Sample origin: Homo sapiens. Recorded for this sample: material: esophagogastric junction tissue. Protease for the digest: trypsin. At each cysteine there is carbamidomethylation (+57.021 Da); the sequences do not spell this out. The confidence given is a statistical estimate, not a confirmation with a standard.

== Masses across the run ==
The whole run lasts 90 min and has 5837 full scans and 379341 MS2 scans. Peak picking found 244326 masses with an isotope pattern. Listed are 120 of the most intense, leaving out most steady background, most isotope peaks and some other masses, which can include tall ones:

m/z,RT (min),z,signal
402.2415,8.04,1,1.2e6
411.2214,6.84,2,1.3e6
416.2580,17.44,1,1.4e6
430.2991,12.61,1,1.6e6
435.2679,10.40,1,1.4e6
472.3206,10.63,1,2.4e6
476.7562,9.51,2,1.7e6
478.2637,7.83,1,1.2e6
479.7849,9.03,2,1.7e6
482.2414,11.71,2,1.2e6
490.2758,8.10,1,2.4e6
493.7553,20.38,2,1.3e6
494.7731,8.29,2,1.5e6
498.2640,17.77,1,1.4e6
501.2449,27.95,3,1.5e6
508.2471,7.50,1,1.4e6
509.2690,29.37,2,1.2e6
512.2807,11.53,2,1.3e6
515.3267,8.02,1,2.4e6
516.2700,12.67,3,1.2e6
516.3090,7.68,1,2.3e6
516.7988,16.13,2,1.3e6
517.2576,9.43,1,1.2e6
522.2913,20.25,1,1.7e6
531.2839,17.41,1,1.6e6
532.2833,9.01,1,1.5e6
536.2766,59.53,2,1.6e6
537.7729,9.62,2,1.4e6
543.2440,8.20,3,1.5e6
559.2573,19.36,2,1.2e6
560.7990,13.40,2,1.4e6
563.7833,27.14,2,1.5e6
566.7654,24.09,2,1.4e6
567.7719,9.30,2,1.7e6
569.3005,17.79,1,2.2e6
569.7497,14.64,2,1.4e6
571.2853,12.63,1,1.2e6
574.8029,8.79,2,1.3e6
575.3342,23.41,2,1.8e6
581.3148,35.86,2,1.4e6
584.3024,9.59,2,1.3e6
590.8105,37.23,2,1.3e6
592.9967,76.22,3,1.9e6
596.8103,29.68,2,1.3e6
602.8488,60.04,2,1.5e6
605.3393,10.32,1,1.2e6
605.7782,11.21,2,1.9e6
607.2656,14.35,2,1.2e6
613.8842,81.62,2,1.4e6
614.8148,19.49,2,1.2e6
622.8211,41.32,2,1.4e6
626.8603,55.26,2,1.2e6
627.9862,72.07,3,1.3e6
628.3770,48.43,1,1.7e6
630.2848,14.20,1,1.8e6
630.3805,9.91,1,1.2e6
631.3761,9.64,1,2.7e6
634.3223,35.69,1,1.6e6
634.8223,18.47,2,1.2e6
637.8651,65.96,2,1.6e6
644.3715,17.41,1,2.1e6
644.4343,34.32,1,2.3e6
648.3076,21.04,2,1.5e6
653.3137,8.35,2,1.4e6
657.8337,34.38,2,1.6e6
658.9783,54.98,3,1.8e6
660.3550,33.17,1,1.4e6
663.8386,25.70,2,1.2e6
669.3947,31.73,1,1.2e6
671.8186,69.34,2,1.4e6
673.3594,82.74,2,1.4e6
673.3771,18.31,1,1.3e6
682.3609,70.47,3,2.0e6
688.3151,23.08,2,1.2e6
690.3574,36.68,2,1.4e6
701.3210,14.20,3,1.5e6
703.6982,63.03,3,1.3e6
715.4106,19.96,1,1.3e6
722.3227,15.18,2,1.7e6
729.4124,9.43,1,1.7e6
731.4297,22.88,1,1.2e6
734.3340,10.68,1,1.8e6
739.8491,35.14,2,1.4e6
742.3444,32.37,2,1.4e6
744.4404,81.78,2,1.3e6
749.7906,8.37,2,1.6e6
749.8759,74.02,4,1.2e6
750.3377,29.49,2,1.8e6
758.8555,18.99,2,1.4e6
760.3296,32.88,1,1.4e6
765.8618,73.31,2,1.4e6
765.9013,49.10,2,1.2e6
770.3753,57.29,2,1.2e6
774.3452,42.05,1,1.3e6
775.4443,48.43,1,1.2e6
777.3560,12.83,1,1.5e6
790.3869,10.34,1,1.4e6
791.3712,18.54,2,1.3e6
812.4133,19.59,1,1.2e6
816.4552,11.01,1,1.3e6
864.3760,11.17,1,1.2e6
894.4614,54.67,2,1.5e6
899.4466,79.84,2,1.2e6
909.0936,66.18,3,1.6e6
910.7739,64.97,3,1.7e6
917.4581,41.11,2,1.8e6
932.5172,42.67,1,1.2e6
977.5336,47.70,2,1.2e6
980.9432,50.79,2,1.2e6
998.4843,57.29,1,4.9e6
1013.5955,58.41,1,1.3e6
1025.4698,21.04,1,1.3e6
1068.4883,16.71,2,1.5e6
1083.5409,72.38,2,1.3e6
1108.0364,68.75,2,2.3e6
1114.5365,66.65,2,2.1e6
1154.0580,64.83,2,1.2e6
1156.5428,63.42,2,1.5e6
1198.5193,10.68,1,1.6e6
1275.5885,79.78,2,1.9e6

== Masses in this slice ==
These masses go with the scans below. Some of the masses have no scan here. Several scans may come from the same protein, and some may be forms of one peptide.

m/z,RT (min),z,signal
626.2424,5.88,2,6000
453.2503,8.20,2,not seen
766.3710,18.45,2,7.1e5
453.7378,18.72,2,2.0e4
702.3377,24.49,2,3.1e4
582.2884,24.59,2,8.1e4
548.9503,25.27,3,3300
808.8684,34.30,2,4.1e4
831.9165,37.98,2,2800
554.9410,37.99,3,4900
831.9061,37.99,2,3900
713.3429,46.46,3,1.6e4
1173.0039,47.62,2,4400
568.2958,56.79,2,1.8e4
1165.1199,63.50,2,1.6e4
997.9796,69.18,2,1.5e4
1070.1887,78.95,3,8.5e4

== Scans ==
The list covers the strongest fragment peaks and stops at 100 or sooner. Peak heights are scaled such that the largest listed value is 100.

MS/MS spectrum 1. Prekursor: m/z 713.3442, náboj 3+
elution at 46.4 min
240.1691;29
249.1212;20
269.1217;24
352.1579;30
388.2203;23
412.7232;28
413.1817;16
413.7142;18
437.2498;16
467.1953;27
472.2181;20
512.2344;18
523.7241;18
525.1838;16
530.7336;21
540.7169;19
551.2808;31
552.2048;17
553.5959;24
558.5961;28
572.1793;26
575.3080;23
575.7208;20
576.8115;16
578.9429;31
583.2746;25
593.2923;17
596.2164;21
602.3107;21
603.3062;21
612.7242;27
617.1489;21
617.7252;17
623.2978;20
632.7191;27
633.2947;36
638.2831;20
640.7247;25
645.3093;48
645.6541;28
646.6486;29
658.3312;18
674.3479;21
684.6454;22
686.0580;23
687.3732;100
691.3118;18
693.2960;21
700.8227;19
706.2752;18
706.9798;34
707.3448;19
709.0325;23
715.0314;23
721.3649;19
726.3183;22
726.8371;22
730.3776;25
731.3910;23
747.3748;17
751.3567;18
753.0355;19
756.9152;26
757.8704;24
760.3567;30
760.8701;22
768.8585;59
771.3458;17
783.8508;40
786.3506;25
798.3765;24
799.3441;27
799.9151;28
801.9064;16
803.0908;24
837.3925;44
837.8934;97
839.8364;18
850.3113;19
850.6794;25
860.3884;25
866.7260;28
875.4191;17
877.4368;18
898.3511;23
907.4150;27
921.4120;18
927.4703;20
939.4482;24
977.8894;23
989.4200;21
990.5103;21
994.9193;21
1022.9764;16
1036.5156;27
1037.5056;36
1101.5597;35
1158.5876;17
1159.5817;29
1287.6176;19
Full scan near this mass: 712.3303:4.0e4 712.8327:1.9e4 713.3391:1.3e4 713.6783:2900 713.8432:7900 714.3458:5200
Possible sequences:
1. FGFLHEEELPDHNVAVER, probability 0.90
From: USP6 N-terminal-like protein (USP6NL, Q92738)
Fragment ions: {"b3+": 352.1579, "y7++": 412.7232, "y10++": 575.3080, "b5+": 602.3107, "y6+": 687.3732, "parent-H2O+++": 707.3448, "b12++": 726.3183, "y13-NH3++": 760.3567, "y13++": 768.8585, "y14++": 837.3925, "b7+": 860.3884, "y8+": 939.4482, "b8+": 989.4200, "y9+": 1036.5156}

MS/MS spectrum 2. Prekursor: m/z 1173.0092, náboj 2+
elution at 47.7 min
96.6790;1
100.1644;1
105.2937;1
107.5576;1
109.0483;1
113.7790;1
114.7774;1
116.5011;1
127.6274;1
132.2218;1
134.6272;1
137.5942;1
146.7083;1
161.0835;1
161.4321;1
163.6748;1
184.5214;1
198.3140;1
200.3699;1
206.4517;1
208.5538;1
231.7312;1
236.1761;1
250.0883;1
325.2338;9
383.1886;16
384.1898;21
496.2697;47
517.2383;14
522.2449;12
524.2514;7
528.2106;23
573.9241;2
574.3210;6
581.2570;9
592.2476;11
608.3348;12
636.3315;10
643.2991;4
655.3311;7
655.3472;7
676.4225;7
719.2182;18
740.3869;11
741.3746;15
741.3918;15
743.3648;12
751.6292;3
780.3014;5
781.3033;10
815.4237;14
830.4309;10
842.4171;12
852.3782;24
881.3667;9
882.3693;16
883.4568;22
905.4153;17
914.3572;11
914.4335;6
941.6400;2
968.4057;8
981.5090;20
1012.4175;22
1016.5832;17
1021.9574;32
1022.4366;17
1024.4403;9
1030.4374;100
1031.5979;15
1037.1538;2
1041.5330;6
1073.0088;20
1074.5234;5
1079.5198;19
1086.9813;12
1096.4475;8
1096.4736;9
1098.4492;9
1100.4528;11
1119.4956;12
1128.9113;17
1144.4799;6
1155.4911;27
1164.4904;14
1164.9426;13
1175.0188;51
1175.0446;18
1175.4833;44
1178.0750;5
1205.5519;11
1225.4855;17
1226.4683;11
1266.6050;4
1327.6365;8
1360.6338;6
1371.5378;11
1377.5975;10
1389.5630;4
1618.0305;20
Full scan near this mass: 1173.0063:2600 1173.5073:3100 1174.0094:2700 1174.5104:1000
Possible sequences:
1. DGLPLSASTDYEQSTGMQECR, probability 0.99
From: Vesicle-trafficking protein SEC22a (SEC22A, Q96IW7)
Fragment ions: {"b4+": 383.1886, "b5+": 496.2697, "y4+": 592.2476, "b7-H2O+": 636.3315, "b8+": 741.3746, "y6+": 780.3014, "b9+": 842.4171, "y7+": 881.3667, "y8+": 968.4057, "y18++": 1030.4374, "y19++": 1086.9813, "y9+": 1096.4475, "parent-NH3++": 1164.4904, "y10+": 1225.4855, "y11-NH3+": 1371.5378, "b13+": 1377.5975}

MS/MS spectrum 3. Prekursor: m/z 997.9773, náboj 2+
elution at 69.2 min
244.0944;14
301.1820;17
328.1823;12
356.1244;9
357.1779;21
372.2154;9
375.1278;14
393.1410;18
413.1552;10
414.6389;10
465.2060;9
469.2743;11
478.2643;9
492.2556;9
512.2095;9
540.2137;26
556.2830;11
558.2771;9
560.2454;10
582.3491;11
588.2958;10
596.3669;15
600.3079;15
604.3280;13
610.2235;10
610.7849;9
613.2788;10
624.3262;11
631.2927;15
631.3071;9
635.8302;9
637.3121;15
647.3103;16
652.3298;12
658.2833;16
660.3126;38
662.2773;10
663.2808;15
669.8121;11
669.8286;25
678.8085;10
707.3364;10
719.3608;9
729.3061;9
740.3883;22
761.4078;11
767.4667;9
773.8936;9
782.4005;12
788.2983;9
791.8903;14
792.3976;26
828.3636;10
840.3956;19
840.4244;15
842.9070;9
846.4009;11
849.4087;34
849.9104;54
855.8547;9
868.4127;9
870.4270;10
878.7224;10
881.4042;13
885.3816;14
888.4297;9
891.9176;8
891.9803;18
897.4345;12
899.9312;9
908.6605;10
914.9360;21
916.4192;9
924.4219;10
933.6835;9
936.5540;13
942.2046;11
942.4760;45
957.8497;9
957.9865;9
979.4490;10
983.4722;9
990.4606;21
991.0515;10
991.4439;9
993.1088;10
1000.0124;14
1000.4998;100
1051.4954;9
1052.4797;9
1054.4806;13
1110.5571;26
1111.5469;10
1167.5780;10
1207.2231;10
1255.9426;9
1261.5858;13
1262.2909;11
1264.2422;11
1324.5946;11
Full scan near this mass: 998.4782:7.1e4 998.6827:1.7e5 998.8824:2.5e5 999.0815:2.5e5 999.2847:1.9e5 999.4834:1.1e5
Possible sequences: not identified

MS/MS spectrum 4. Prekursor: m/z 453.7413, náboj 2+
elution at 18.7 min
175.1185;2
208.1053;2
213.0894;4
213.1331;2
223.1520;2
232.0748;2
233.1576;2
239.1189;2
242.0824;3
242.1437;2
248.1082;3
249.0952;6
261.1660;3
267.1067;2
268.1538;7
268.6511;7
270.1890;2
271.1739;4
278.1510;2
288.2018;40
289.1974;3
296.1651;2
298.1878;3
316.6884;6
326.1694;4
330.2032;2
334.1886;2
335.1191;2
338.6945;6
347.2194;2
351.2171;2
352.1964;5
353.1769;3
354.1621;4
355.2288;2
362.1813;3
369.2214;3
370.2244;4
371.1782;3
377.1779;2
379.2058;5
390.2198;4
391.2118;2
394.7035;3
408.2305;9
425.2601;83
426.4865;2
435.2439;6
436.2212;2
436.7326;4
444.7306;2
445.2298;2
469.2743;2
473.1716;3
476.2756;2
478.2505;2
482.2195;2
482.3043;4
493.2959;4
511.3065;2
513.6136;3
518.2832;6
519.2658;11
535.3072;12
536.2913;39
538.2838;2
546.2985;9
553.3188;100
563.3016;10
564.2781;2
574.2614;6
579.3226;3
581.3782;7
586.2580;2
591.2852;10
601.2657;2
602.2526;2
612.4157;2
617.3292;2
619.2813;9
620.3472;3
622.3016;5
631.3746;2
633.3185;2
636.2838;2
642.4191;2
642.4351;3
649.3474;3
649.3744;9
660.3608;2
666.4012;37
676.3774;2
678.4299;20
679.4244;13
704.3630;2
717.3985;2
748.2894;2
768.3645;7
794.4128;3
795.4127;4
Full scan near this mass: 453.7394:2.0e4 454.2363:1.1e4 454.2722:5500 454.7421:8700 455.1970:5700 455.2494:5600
Possible sequences:
1. (pyro)-QEIQHLR, probability 0.65
2. (pyro)-QELQHIR, probability 0.35
From: Sarcolemmal membrane-associated protein (SLMAP, Q14BN4) (or a close relative)
Fragment ions (best match): {"y1+": 175.1185, "y4-NH3++": 268.6511, "y2-H2O+": 270.1890, "y2-NH3+": 271.1739, "y2+": 288.2018, "a3+": 326.1694, "b3+": 354.1621, "internal-IQH": 379.2058, "y3-NH3+": 408.2305, "y3+": 425.2601, "parent-NH3++": 445.2298, "b4+": 482.2195, "y4-H2O+": 535.3072, "y4-NH3+": 536.2913, "y4+": 553.3188, "a5+": 591.2852, "b5-H2O+": 601.2657, "b5-NH3+": 602.2526, "b5+": 619.2813, "y5-NH3+": 649.3744, "y5+": 666.4012}
Apparently also in the isolation window: KVPVIPPR, 2+, precursor 453.30. Ions: y3+ 369.2214, y4+ 482.3043, y5+ 581.3782, y6+ 678.4299

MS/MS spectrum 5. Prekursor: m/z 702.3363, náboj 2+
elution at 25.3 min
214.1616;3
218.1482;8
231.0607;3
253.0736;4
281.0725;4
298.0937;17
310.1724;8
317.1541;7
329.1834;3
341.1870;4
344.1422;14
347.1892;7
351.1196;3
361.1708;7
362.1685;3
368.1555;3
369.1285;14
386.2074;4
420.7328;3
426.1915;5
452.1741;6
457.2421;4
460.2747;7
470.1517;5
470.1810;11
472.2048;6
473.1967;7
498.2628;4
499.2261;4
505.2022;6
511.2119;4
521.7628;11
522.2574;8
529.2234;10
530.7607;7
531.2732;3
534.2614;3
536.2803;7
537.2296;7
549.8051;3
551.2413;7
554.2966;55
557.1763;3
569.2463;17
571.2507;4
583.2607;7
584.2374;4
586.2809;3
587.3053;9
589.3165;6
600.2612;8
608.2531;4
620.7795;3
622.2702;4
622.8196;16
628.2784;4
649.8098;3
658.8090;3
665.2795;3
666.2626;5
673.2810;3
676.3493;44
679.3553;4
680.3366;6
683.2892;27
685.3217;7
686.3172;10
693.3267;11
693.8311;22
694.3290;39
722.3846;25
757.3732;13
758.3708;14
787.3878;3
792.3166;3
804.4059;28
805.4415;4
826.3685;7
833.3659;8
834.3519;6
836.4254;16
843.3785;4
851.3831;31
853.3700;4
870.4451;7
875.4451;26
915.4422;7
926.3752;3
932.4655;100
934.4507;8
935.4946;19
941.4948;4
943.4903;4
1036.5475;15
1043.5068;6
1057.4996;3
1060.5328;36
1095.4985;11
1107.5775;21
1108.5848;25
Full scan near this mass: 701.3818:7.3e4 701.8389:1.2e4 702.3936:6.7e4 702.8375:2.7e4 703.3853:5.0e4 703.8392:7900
Possible sequences:
1. DDLQGAQSEIEAK, probability 0.99
From: Sarcolemmal membrane-associated protein (SLMAP, Q14BN4)
Fragment ions: {"y2+": 218.1482, "b2+": 231.0607, "y3-H2O+": 329.1834, "b3+": 344.1422, "y3+": 347.1892, "y4+": 460.2747, "b4+": 472.2048, "b5-H2O+": 511.2119, "y10-H2O++": 521.7628, "y10-NH3++": 522.2574, "b5+": 529.2234, "y10++": 530.7607, "y11++": 587.3053, "y5+": 589.3165, "b6+": 600.2612, "y6+": 676.3493, "parent-H2O++": 693.3267, "y7-NH3+": 787.3878, "y7+": 804.4059, "y8+": 875.4451, "y9-NH3+": 915.4422, "b9-H2O+": 926.3752, "y9+": 932.4655, "y10-NH3+": 1043.5068, "y10+": 1060.5328}
Apparently also in the isolation window: CHATVNPAPFYK, 2+, precursor 702.84. Ions: b2+ 298.0937, y2+ 310.1724, y3+ 457.2421, b4+ 470.1810, y4+ 554.2966, b5+ 569.2463, b6+ 683.2892, y6+ 722.3846, y7+ 836.4254, b8+ 851.3831, y8+ 935.4946, y9+ 1036.5475, b10+ 1095.4985, y10+ 1107.5775

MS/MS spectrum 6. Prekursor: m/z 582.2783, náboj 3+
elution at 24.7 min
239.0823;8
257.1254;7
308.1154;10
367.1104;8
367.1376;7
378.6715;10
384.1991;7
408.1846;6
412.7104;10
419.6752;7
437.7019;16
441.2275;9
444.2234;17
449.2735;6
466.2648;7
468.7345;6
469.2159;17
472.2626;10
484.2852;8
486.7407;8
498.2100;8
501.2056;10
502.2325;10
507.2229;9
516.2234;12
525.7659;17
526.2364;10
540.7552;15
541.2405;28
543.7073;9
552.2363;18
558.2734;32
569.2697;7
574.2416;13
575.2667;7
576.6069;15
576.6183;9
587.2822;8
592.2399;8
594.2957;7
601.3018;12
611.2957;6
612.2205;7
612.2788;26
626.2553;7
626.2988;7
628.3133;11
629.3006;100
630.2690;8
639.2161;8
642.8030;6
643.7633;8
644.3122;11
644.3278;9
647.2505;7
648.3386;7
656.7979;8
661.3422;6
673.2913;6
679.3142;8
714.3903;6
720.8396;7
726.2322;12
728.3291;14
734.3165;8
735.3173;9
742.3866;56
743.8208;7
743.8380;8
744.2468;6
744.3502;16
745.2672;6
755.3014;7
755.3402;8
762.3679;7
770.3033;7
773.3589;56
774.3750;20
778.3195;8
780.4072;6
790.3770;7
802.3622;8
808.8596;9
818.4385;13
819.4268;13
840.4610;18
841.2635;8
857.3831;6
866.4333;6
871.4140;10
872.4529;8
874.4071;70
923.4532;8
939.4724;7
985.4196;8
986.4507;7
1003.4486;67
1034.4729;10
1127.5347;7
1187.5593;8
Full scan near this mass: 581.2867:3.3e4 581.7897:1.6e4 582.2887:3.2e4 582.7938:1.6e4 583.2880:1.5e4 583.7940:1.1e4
Possible sequences:
1. KEWNALETECHSLK, probability 0.99
From: Sarcolemmal membrane-associated protein (SLMAP, Q14BN4)
Fragment ions: {"y6-NH3++": 378.6715, "y7++": 437.7019, "b3+": 444.2234, "y4+": 484.2852, "b8++": 486.7407, "internal-CHSL": 498.2100, "internal-EWNA": 501.2056, "y8++": 502.2325, "b4-NH3+": 541.2405, "b4+": 558.2734, "parent-NH3+++": 576.6069, "y10++": 594.2957, "b5-H2O+": 611.2957, "b5-NH3+": 612.2788, "y5-H2O+": 626.2988, "b5+": 629.3006, "y11-NH3++": 642.8030, "y5+": 644.3122, "a6+": 714.3903, "b12-H2O++": 734.3165, "b6+": 742.3866, "y12++": 744.3502, "y6-H2O+": 755.3402, "y6+": 773.3589, "y13++": 808.8596, "y7-NH3+": 857.3831, "b7+": 871.4140, "y7+": 874.4071, "y8+": 1003.4486, "y10+": 1187.5593}

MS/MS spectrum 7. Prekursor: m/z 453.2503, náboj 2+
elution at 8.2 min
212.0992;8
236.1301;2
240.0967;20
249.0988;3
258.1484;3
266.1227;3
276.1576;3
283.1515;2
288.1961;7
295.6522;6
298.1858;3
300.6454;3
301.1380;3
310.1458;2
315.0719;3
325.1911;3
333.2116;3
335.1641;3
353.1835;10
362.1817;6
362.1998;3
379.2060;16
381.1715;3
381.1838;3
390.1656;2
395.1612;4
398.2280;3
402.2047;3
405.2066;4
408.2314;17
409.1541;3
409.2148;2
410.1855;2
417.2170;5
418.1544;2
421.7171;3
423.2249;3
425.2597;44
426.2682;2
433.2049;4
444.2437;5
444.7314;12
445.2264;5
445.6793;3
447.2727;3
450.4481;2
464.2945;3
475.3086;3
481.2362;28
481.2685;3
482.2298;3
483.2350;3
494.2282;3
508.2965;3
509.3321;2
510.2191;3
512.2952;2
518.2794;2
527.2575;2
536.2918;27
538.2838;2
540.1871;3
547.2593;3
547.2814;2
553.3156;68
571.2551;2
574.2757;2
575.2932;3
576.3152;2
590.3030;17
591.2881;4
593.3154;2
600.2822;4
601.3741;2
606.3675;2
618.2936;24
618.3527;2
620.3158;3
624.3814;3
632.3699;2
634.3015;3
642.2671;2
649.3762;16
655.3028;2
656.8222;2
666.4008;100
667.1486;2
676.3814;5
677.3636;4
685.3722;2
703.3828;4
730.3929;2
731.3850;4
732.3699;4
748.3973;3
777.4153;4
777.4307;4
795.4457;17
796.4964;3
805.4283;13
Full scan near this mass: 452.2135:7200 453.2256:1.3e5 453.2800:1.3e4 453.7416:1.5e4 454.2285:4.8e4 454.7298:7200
Possible sequences: unassigned

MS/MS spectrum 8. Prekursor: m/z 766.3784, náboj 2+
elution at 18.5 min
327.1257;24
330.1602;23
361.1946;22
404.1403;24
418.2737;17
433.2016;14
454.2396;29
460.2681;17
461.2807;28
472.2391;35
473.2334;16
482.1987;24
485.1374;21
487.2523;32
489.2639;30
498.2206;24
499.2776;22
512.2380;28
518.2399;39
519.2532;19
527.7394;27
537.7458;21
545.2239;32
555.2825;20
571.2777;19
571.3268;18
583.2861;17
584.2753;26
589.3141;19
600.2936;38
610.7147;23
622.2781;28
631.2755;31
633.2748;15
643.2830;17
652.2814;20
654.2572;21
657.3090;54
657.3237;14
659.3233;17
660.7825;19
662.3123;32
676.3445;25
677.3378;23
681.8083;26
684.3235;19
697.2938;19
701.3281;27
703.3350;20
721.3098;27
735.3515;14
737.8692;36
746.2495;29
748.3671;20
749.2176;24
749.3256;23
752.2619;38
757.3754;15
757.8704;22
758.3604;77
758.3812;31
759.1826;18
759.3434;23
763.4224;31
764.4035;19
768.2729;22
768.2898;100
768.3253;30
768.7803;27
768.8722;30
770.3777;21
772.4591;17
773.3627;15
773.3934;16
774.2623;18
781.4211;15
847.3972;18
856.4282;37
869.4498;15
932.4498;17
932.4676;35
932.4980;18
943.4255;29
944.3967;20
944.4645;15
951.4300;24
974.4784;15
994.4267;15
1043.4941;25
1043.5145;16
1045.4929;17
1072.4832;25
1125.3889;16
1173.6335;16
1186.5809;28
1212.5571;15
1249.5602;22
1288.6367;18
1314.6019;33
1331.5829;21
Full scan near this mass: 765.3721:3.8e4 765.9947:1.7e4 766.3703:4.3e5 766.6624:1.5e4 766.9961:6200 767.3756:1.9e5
Compared with scan 5, this peptide measures about 128.08 Da heavier. Recurring here: that scan's y4+, y5+, y6+ and y9+. Moved by the same mass: scan 5's b4+ to 600.2936 (b5+ here), b5+ to 657.3237 (b6+ here).
Possible sequences:
1. KDDLQGAQSEIEAK, probability 0.99
From: Sarcolemmal membrane-associated protein (SLMAP, Q14BN4)
Fragment ions: {"y3-NH3+": 330.1602, "y4+": 460.2681, "b4+": 472.2391, "b10-H2O++": 527.7394, "b11-H2O++": 584.2753, "y5+": 589.3141, "b5+": 600.2936, "b6+": 657.3237, "y6-NH3+": 659.3233, "y6+": 676.3445, "b13-H2O++": 684.3235, "parent-H2O++": 757.3754, "parent-NH3++": 757.8704, "b8+": 856.4282, "y9+": 932.4676, "y10-NH3+": 1043.4941, "b10+": 1072.4832, "y11+": 1173.6335, "y12+": 1288.6367, "b12+": 1314.6019}

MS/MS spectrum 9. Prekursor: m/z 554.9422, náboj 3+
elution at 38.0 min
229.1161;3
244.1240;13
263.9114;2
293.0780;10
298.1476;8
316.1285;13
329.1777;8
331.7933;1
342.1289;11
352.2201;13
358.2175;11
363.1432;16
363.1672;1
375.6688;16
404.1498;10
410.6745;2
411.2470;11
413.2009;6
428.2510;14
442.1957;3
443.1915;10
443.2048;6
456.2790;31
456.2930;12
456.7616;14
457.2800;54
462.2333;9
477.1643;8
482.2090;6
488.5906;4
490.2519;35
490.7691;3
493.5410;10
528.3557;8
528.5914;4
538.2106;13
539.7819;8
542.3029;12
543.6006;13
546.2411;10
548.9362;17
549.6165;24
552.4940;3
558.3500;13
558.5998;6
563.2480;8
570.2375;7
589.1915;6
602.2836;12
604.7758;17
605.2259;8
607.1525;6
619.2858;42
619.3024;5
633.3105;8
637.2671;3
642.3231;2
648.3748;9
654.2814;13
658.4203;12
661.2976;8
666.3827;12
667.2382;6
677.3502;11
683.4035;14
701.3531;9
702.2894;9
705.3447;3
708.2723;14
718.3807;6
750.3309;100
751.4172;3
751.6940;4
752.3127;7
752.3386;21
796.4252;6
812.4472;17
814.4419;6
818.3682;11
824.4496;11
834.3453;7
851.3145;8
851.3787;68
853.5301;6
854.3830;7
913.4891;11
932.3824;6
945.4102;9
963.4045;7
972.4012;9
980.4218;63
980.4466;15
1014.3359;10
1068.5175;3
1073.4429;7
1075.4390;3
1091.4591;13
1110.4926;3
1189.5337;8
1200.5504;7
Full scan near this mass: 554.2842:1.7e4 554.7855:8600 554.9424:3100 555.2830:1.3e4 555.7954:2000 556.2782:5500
Possible sequences:
1. KDIVVQETMEDIDK, probability 0.99
From: Calumenin (CALU, O43852)
Fragment ions: {"internal-DI": 229.1161, "y6++": 375.6688, "b4+": 456.2790, "internal-TMED": 477.1643, "y4+": 490.2519, "parent-H2O+++": 548.9362, "y5+": 619.2858, "b6-NH3+": 666.3827, "b6+": 683.4035, "b12++": 701.3531, "y6+": 750.3309, "b7+": 812.4472, "y7-NH3+": 834.3453, "y7+": 851.3787, "b8+": 913.4891, "y8-NH3+": 963.4045, "y8+": 980.4218, "y9-NH3+": 1091.4591, "y10-H2O+": 1189.5337}

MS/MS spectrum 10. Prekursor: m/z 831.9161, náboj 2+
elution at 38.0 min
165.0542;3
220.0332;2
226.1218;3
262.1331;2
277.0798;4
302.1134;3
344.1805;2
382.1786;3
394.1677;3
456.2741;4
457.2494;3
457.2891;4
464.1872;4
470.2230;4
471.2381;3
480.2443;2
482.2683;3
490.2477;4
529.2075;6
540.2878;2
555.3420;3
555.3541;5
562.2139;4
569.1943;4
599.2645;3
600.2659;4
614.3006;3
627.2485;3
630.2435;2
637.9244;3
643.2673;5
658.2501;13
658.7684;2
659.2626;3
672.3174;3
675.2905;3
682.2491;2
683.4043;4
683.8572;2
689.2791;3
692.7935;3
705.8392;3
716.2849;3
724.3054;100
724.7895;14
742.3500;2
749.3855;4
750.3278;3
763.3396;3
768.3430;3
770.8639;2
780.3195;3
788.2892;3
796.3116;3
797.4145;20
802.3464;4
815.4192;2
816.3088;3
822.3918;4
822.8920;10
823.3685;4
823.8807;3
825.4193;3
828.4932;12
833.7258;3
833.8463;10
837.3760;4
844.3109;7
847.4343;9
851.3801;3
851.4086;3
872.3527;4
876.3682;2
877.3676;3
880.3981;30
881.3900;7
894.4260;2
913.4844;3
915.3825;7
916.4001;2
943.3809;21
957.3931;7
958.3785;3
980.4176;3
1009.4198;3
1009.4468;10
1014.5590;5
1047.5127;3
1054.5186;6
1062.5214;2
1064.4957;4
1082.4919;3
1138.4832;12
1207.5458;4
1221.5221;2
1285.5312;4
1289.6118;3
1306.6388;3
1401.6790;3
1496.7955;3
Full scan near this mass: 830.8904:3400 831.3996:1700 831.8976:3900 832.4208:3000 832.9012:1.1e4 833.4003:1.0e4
The same neutral mass as scan 9, in a different charge state and at about the same time. Shared peaks include that scan's b4+, b6+, b8+, y4+, y6+, y7+ and y8+.
Possible sequences:
1. KDIVVQETMEDIDK, probability 0.80
From: Calumenin (CALU, O43852), if the peptide is right
Fragment ions: {"b2-H2O+": 226.1218, "y2+": 262.1331, "b4+": 456.2741, "b8++": 457.2494, "y4+": 490.2477, "b5+": 555.3541, "b6+": 683.4043, "y6+": 750.3278, "parent-H2O++": 822.8920, "y7+": 851.3801, "b8+": 913.4844, "y8+": 980.4176, "y10+": 1207.5458, "b12+": 1401.6790}

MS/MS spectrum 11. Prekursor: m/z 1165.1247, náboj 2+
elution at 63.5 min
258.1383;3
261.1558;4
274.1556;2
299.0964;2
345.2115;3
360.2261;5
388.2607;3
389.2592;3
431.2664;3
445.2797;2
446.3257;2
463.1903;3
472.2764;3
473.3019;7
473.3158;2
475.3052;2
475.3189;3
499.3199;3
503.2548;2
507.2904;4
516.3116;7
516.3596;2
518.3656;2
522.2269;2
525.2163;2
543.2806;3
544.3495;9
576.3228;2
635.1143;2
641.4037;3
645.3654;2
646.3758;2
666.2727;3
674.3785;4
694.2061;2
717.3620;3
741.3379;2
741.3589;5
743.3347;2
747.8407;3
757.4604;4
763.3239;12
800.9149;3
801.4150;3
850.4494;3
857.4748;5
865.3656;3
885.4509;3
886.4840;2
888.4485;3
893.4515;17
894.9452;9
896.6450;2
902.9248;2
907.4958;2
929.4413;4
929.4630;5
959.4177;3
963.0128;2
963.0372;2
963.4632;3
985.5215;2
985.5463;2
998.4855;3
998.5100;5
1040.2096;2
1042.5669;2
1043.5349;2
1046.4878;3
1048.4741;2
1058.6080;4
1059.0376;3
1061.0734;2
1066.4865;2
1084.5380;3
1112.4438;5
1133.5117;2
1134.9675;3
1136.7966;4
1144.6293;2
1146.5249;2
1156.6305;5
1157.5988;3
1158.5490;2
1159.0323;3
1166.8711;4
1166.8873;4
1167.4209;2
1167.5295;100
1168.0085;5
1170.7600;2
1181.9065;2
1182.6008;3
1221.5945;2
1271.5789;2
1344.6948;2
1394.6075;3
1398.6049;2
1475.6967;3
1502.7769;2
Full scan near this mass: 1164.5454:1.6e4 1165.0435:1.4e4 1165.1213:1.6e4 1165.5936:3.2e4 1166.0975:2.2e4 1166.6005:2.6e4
Possible sequences:
1. IVFIAPTDQGTQTEALQQLQK, probability 0.99
From: 55 kDa erythrocyte membrane protein (MPP1, Q00013)
Fragment ions: {"b3+": 360.2261, "y3+": 388.2607, "b4+": 473.3158, "y4+": 516.3116, "b5+": 544.3495, "b6+": 641.4037, "y6+": 757.4604, "b8+": 857.4748, "y16++": 893.4515, "y18++": 985.5215, "b9+": 985.5463, "b10+": 1042.5669, "y19++": 1059.0376, "parent-NH3++": 1156.6305, "y12+": 1344.6948}

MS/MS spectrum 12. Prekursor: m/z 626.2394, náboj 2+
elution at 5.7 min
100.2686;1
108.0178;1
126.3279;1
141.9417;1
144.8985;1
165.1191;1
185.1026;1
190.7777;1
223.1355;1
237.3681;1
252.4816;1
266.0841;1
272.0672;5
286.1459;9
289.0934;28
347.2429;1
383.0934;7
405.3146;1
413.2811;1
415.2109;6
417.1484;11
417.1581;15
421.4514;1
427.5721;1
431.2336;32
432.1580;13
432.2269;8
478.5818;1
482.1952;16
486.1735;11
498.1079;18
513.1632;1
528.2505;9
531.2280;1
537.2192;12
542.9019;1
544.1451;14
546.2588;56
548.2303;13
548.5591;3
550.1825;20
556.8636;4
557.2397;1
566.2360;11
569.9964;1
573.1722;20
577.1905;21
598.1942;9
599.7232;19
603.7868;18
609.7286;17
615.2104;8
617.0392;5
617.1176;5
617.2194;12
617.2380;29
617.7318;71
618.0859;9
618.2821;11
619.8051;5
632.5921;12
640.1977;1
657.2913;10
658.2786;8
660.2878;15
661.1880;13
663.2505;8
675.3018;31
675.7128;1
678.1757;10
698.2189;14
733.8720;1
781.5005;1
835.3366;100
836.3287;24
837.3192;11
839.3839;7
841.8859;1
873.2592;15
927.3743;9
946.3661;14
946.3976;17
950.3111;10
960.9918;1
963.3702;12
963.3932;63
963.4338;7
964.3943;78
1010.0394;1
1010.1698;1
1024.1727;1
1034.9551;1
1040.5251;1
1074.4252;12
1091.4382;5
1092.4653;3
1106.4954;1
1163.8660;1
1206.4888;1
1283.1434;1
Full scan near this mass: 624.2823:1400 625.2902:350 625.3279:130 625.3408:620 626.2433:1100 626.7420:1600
Possible sequences:
1. CQQCEDQQR, probability 0.99
From: Sarcolemmal membrane-associated protein (SLMAP, Q14BN4)
Fragment ions: {"b2-NH3+": 272.0672, "y2-NH3+": 286.1459, "b2+": 289.0934, "b3+": 417.1581, "y3+": 431.2336, "y7++": 482.1952, "y4-H2O+": 528.2505, "y8-H2O++": 537.2192, "y4+": 546.2588, "b4+": 577.1905, "parent-H2O++": 617.2380, "parent-NH3++": 617.7318, "y5-H2O+": 657.2913, "y5-NH3+": 658.2786, "y5+": 675.3018, "y6+": 835.3366, "y7-NH3+": 946.3661, "y7+": 963.3932, "y8-NH3+": 1074.4252, "y8+": 1091.4382}

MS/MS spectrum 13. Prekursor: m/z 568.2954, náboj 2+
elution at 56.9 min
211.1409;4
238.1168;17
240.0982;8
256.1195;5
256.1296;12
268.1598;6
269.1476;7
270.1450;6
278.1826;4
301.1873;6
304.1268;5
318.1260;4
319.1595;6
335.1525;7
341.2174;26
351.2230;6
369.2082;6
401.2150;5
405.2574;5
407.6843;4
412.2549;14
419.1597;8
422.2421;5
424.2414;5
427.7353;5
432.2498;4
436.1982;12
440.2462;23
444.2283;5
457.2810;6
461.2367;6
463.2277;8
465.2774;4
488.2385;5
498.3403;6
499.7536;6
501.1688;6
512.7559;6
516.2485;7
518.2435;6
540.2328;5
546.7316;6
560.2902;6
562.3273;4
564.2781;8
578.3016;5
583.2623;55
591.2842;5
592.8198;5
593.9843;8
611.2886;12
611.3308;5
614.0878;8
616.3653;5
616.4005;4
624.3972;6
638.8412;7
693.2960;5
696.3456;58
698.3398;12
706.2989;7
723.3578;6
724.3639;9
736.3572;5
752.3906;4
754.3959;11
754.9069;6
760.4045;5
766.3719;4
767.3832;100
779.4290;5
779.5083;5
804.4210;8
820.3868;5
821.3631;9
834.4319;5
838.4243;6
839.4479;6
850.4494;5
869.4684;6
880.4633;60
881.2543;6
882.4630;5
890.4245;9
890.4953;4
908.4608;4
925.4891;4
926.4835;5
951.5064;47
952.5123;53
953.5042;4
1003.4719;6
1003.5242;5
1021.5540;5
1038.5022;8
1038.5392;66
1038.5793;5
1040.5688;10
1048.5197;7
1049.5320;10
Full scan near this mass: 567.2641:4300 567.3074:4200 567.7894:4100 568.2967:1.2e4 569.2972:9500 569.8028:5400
Possible sequences:
1. PSALAIFTCR, probability 0.99
From: Sarcolemmal membrane-associated protein (SLMAP, Q14BN4)
Fragment ions: {"b3-H2O+": 238.1168, "b3+": 256.1296, "y2-NH3+": 318.1260, "y2+": 335.1525, "a4+": 341.2174, "b4+": 369.2082, "a5+": 412.2549, "b5-H2O+": 422.2421, "y3+": 436.1982, "b5+": 440.2462, "y4+": 583.2623, "y5+": 696.3456, "y6+": 767.3832, "y7+": 880.4633, "y8+": 951.5064, "y8+ iso1": 952.5123, "y9+": 1038.5392}

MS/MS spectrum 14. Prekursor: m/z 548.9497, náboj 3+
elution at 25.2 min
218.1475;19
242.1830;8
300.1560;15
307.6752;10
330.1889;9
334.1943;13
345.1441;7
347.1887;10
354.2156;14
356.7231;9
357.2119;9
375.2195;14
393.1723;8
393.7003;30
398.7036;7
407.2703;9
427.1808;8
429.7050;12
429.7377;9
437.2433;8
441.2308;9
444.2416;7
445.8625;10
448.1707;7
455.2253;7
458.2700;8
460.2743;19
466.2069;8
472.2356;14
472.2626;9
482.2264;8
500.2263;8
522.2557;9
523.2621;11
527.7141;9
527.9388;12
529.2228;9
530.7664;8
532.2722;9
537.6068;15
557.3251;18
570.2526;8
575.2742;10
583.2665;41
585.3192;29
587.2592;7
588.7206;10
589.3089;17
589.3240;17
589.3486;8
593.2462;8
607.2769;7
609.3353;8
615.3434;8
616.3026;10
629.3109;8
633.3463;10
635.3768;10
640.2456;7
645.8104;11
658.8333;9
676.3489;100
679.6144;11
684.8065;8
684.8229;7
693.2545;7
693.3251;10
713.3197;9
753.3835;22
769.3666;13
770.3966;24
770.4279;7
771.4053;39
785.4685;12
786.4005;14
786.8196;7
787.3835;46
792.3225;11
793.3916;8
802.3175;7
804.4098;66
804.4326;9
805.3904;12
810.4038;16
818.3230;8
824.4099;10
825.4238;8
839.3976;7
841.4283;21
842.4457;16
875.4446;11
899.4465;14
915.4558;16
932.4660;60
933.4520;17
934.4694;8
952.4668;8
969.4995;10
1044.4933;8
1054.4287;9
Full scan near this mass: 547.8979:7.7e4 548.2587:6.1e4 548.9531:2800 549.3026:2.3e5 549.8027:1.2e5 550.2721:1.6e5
Compared with scan 8, the neutral mass is about 113.09 Da heavier. Shared peaks include that scan's y4+, y5+, y6+ and y9+. Shifted by that mass: that scan's b4+ to 585.3192 (b5+ here), b6+ to 770.3966 (b7+ here), b8+ to 969.4995 (b9+ here).
Possible sequences:
1. LKDDLQGAQSEIEAK, probability 0.99
From: Sarcolemmal membrane-associated protein (SLMAP, Q14BN4)
Fragment ions: {"y2+": 218.1475, "b2+": 242.1830, "y3+": 347.1887, "b3+": 357.2119, "y7-H2O++": 393.7003, "a4+": 444.2416, "y4+": 460.2743, "b4+": 472.2356, "y10-NH3++": 522.2557, "y10++": 530.7664, "a5+": 557.3251, "b5+": 585.3192, "y5+": 589.3240, "y6+": 676.3489, "y13-H2O++": 693.3251, "b7-NH3+": 753.3835, "b7+": 770.3966, "y7-H2O+": 786.4005, "y7-NH3+": 787.3835, "y7+": 804.4098, "b8-NH3+": 824.4099, "b8+": 841.4283, "y8+": 875.4446, "y9-NH3+": 915.4558, "y9+": 932.4660, "b9-NH3+": 952.4668, "b9+": 969.4995}

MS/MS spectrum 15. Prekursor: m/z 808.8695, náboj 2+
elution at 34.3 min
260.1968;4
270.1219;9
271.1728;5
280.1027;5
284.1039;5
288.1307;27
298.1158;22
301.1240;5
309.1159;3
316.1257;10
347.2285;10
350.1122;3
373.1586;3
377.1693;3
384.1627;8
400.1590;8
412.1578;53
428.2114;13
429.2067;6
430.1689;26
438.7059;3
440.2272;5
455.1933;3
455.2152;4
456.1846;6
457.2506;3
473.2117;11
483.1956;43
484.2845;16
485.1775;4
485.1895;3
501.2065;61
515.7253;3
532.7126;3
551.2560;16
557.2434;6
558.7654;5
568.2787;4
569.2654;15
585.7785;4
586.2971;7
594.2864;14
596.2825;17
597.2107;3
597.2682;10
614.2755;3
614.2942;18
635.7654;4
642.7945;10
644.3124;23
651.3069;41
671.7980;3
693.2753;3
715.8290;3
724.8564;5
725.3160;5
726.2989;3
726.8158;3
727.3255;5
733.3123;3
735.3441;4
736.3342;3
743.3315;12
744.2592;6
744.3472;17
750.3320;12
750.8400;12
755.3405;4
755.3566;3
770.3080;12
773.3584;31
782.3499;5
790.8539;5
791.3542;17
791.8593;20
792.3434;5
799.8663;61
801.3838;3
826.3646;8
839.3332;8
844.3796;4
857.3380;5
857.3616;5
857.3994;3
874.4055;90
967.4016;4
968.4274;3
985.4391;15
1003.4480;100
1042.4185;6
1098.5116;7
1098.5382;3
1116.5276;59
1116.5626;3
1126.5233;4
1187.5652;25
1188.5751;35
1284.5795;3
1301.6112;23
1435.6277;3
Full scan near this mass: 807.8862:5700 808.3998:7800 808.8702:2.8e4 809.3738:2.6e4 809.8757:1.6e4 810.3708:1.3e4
Compared with scan 6, the neutral mass is about 128.09 Da lighter. Shared peaks include scan 6's y4+, y5+, y6+, y7+, y8+, y10+, y10++ and y12++. Moved by the same mass: that scan's b3+ to 316.1257 (b2+ here), b5+ to 501.2065 (b4+ here), b6+ to 614.2942 (b5+ here), b7+ to 743.3315 (b6+ here).
Possible sequences:
1. EWNALETECHSLK, probability 0.99
From: Sarcolemmal membrane-associated protein (SLMAP, Q14BN4)
Fragment ions: {"y2+": 260.1968, "a2+": 288.1307, "b2-H2O+": 298.1158, "b2+": 316.1257, "y3+": 347.2285, "b3-H2O+": 412.1578, "internal-NALE": 428.2114, "b3+": 430.1689, "a4+": 473.2117, "b4-H2O+": 483.1956, "y4+": 484.2845, "b4+": 501.2065, "y9++": 558.7654, "y10-NH3++": 585.7785, "a5+": 586.2971, "y10++": 594.2864, "b5-H2O+": 596.2825, "b5-NH3+": 597.2682, "b5+": 614.2942, "b10++": 635.7654, "y11-NH3++": 642.7945, "y5+": 644.3124, "y11++": 651.3069, "b6-H2O+": 725.3160, "b6-NH3+": 726.2989, "b12-H2O++": 726.8158, "y12-H2O++": 735.3441, "b6+": 743.3315, "y12++": 744.3472, "y6-H2O+": 755.3405, "y6+": 773.3584, "parent-H2O++": 799.8663, "b7-H2O+": 826.3646, "b7+": 844.3796, "y7+": 874.4055, "y8-H2O+": 985.4391, "y8+": 1003.4480, "y9-H2O+": 1098.5116, "y9+": 1116.5276, "y10+": 1187.5652, "y10+ iso1": 1188.5751, "y11-NH3+": 1284.5795, "y11+": 1301.6112}

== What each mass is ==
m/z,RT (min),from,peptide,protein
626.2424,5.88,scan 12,CQQCEDQQR,SLMAP
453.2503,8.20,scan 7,no label,-
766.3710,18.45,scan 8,KDDLQGAQSEIEAK,SLMAP
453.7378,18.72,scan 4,(pyro)-QEIQHLR (I or L uncertain),SLMAP (or a close relative)
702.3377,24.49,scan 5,DDLQGAQSEIEAK,SLMAP
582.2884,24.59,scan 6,KEWNALETECHSLK,SLMAP
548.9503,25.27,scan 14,LKDDLQGAQSEIEAK,SLMAP
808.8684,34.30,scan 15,EWNALETECHSLK,SLMAP
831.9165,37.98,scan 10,KDIVVQETMEDIDK (uncertain),"CALU, if the peptide is right"
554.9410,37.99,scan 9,KDIVVQETMEDIDK,CALU
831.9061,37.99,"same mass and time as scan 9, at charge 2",KDIVVQETMEDIDK,CALU
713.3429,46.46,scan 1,FGFLHEEELPDHNVAVER,USP6NL
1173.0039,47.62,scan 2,DGLPLSASTDYEQSTGMQECR,SEC22A
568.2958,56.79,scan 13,PSALAIFTCR,SLMAP
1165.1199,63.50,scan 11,IVFIAPTDQGTQTEALQQLQK,MPP1
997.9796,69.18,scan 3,no label,-
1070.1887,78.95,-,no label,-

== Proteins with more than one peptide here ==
- Scans 4, 5, 6, 8, 12, 13, 14 and 15: 8 peptides of Sarcolemmal membrane-associated protein (SLMAP, Q14BN4). These scans cover residues 2-11, 482-503, 641-649 and 664-677 of its 828 residues. 1 of the peptides could also come from a close relative.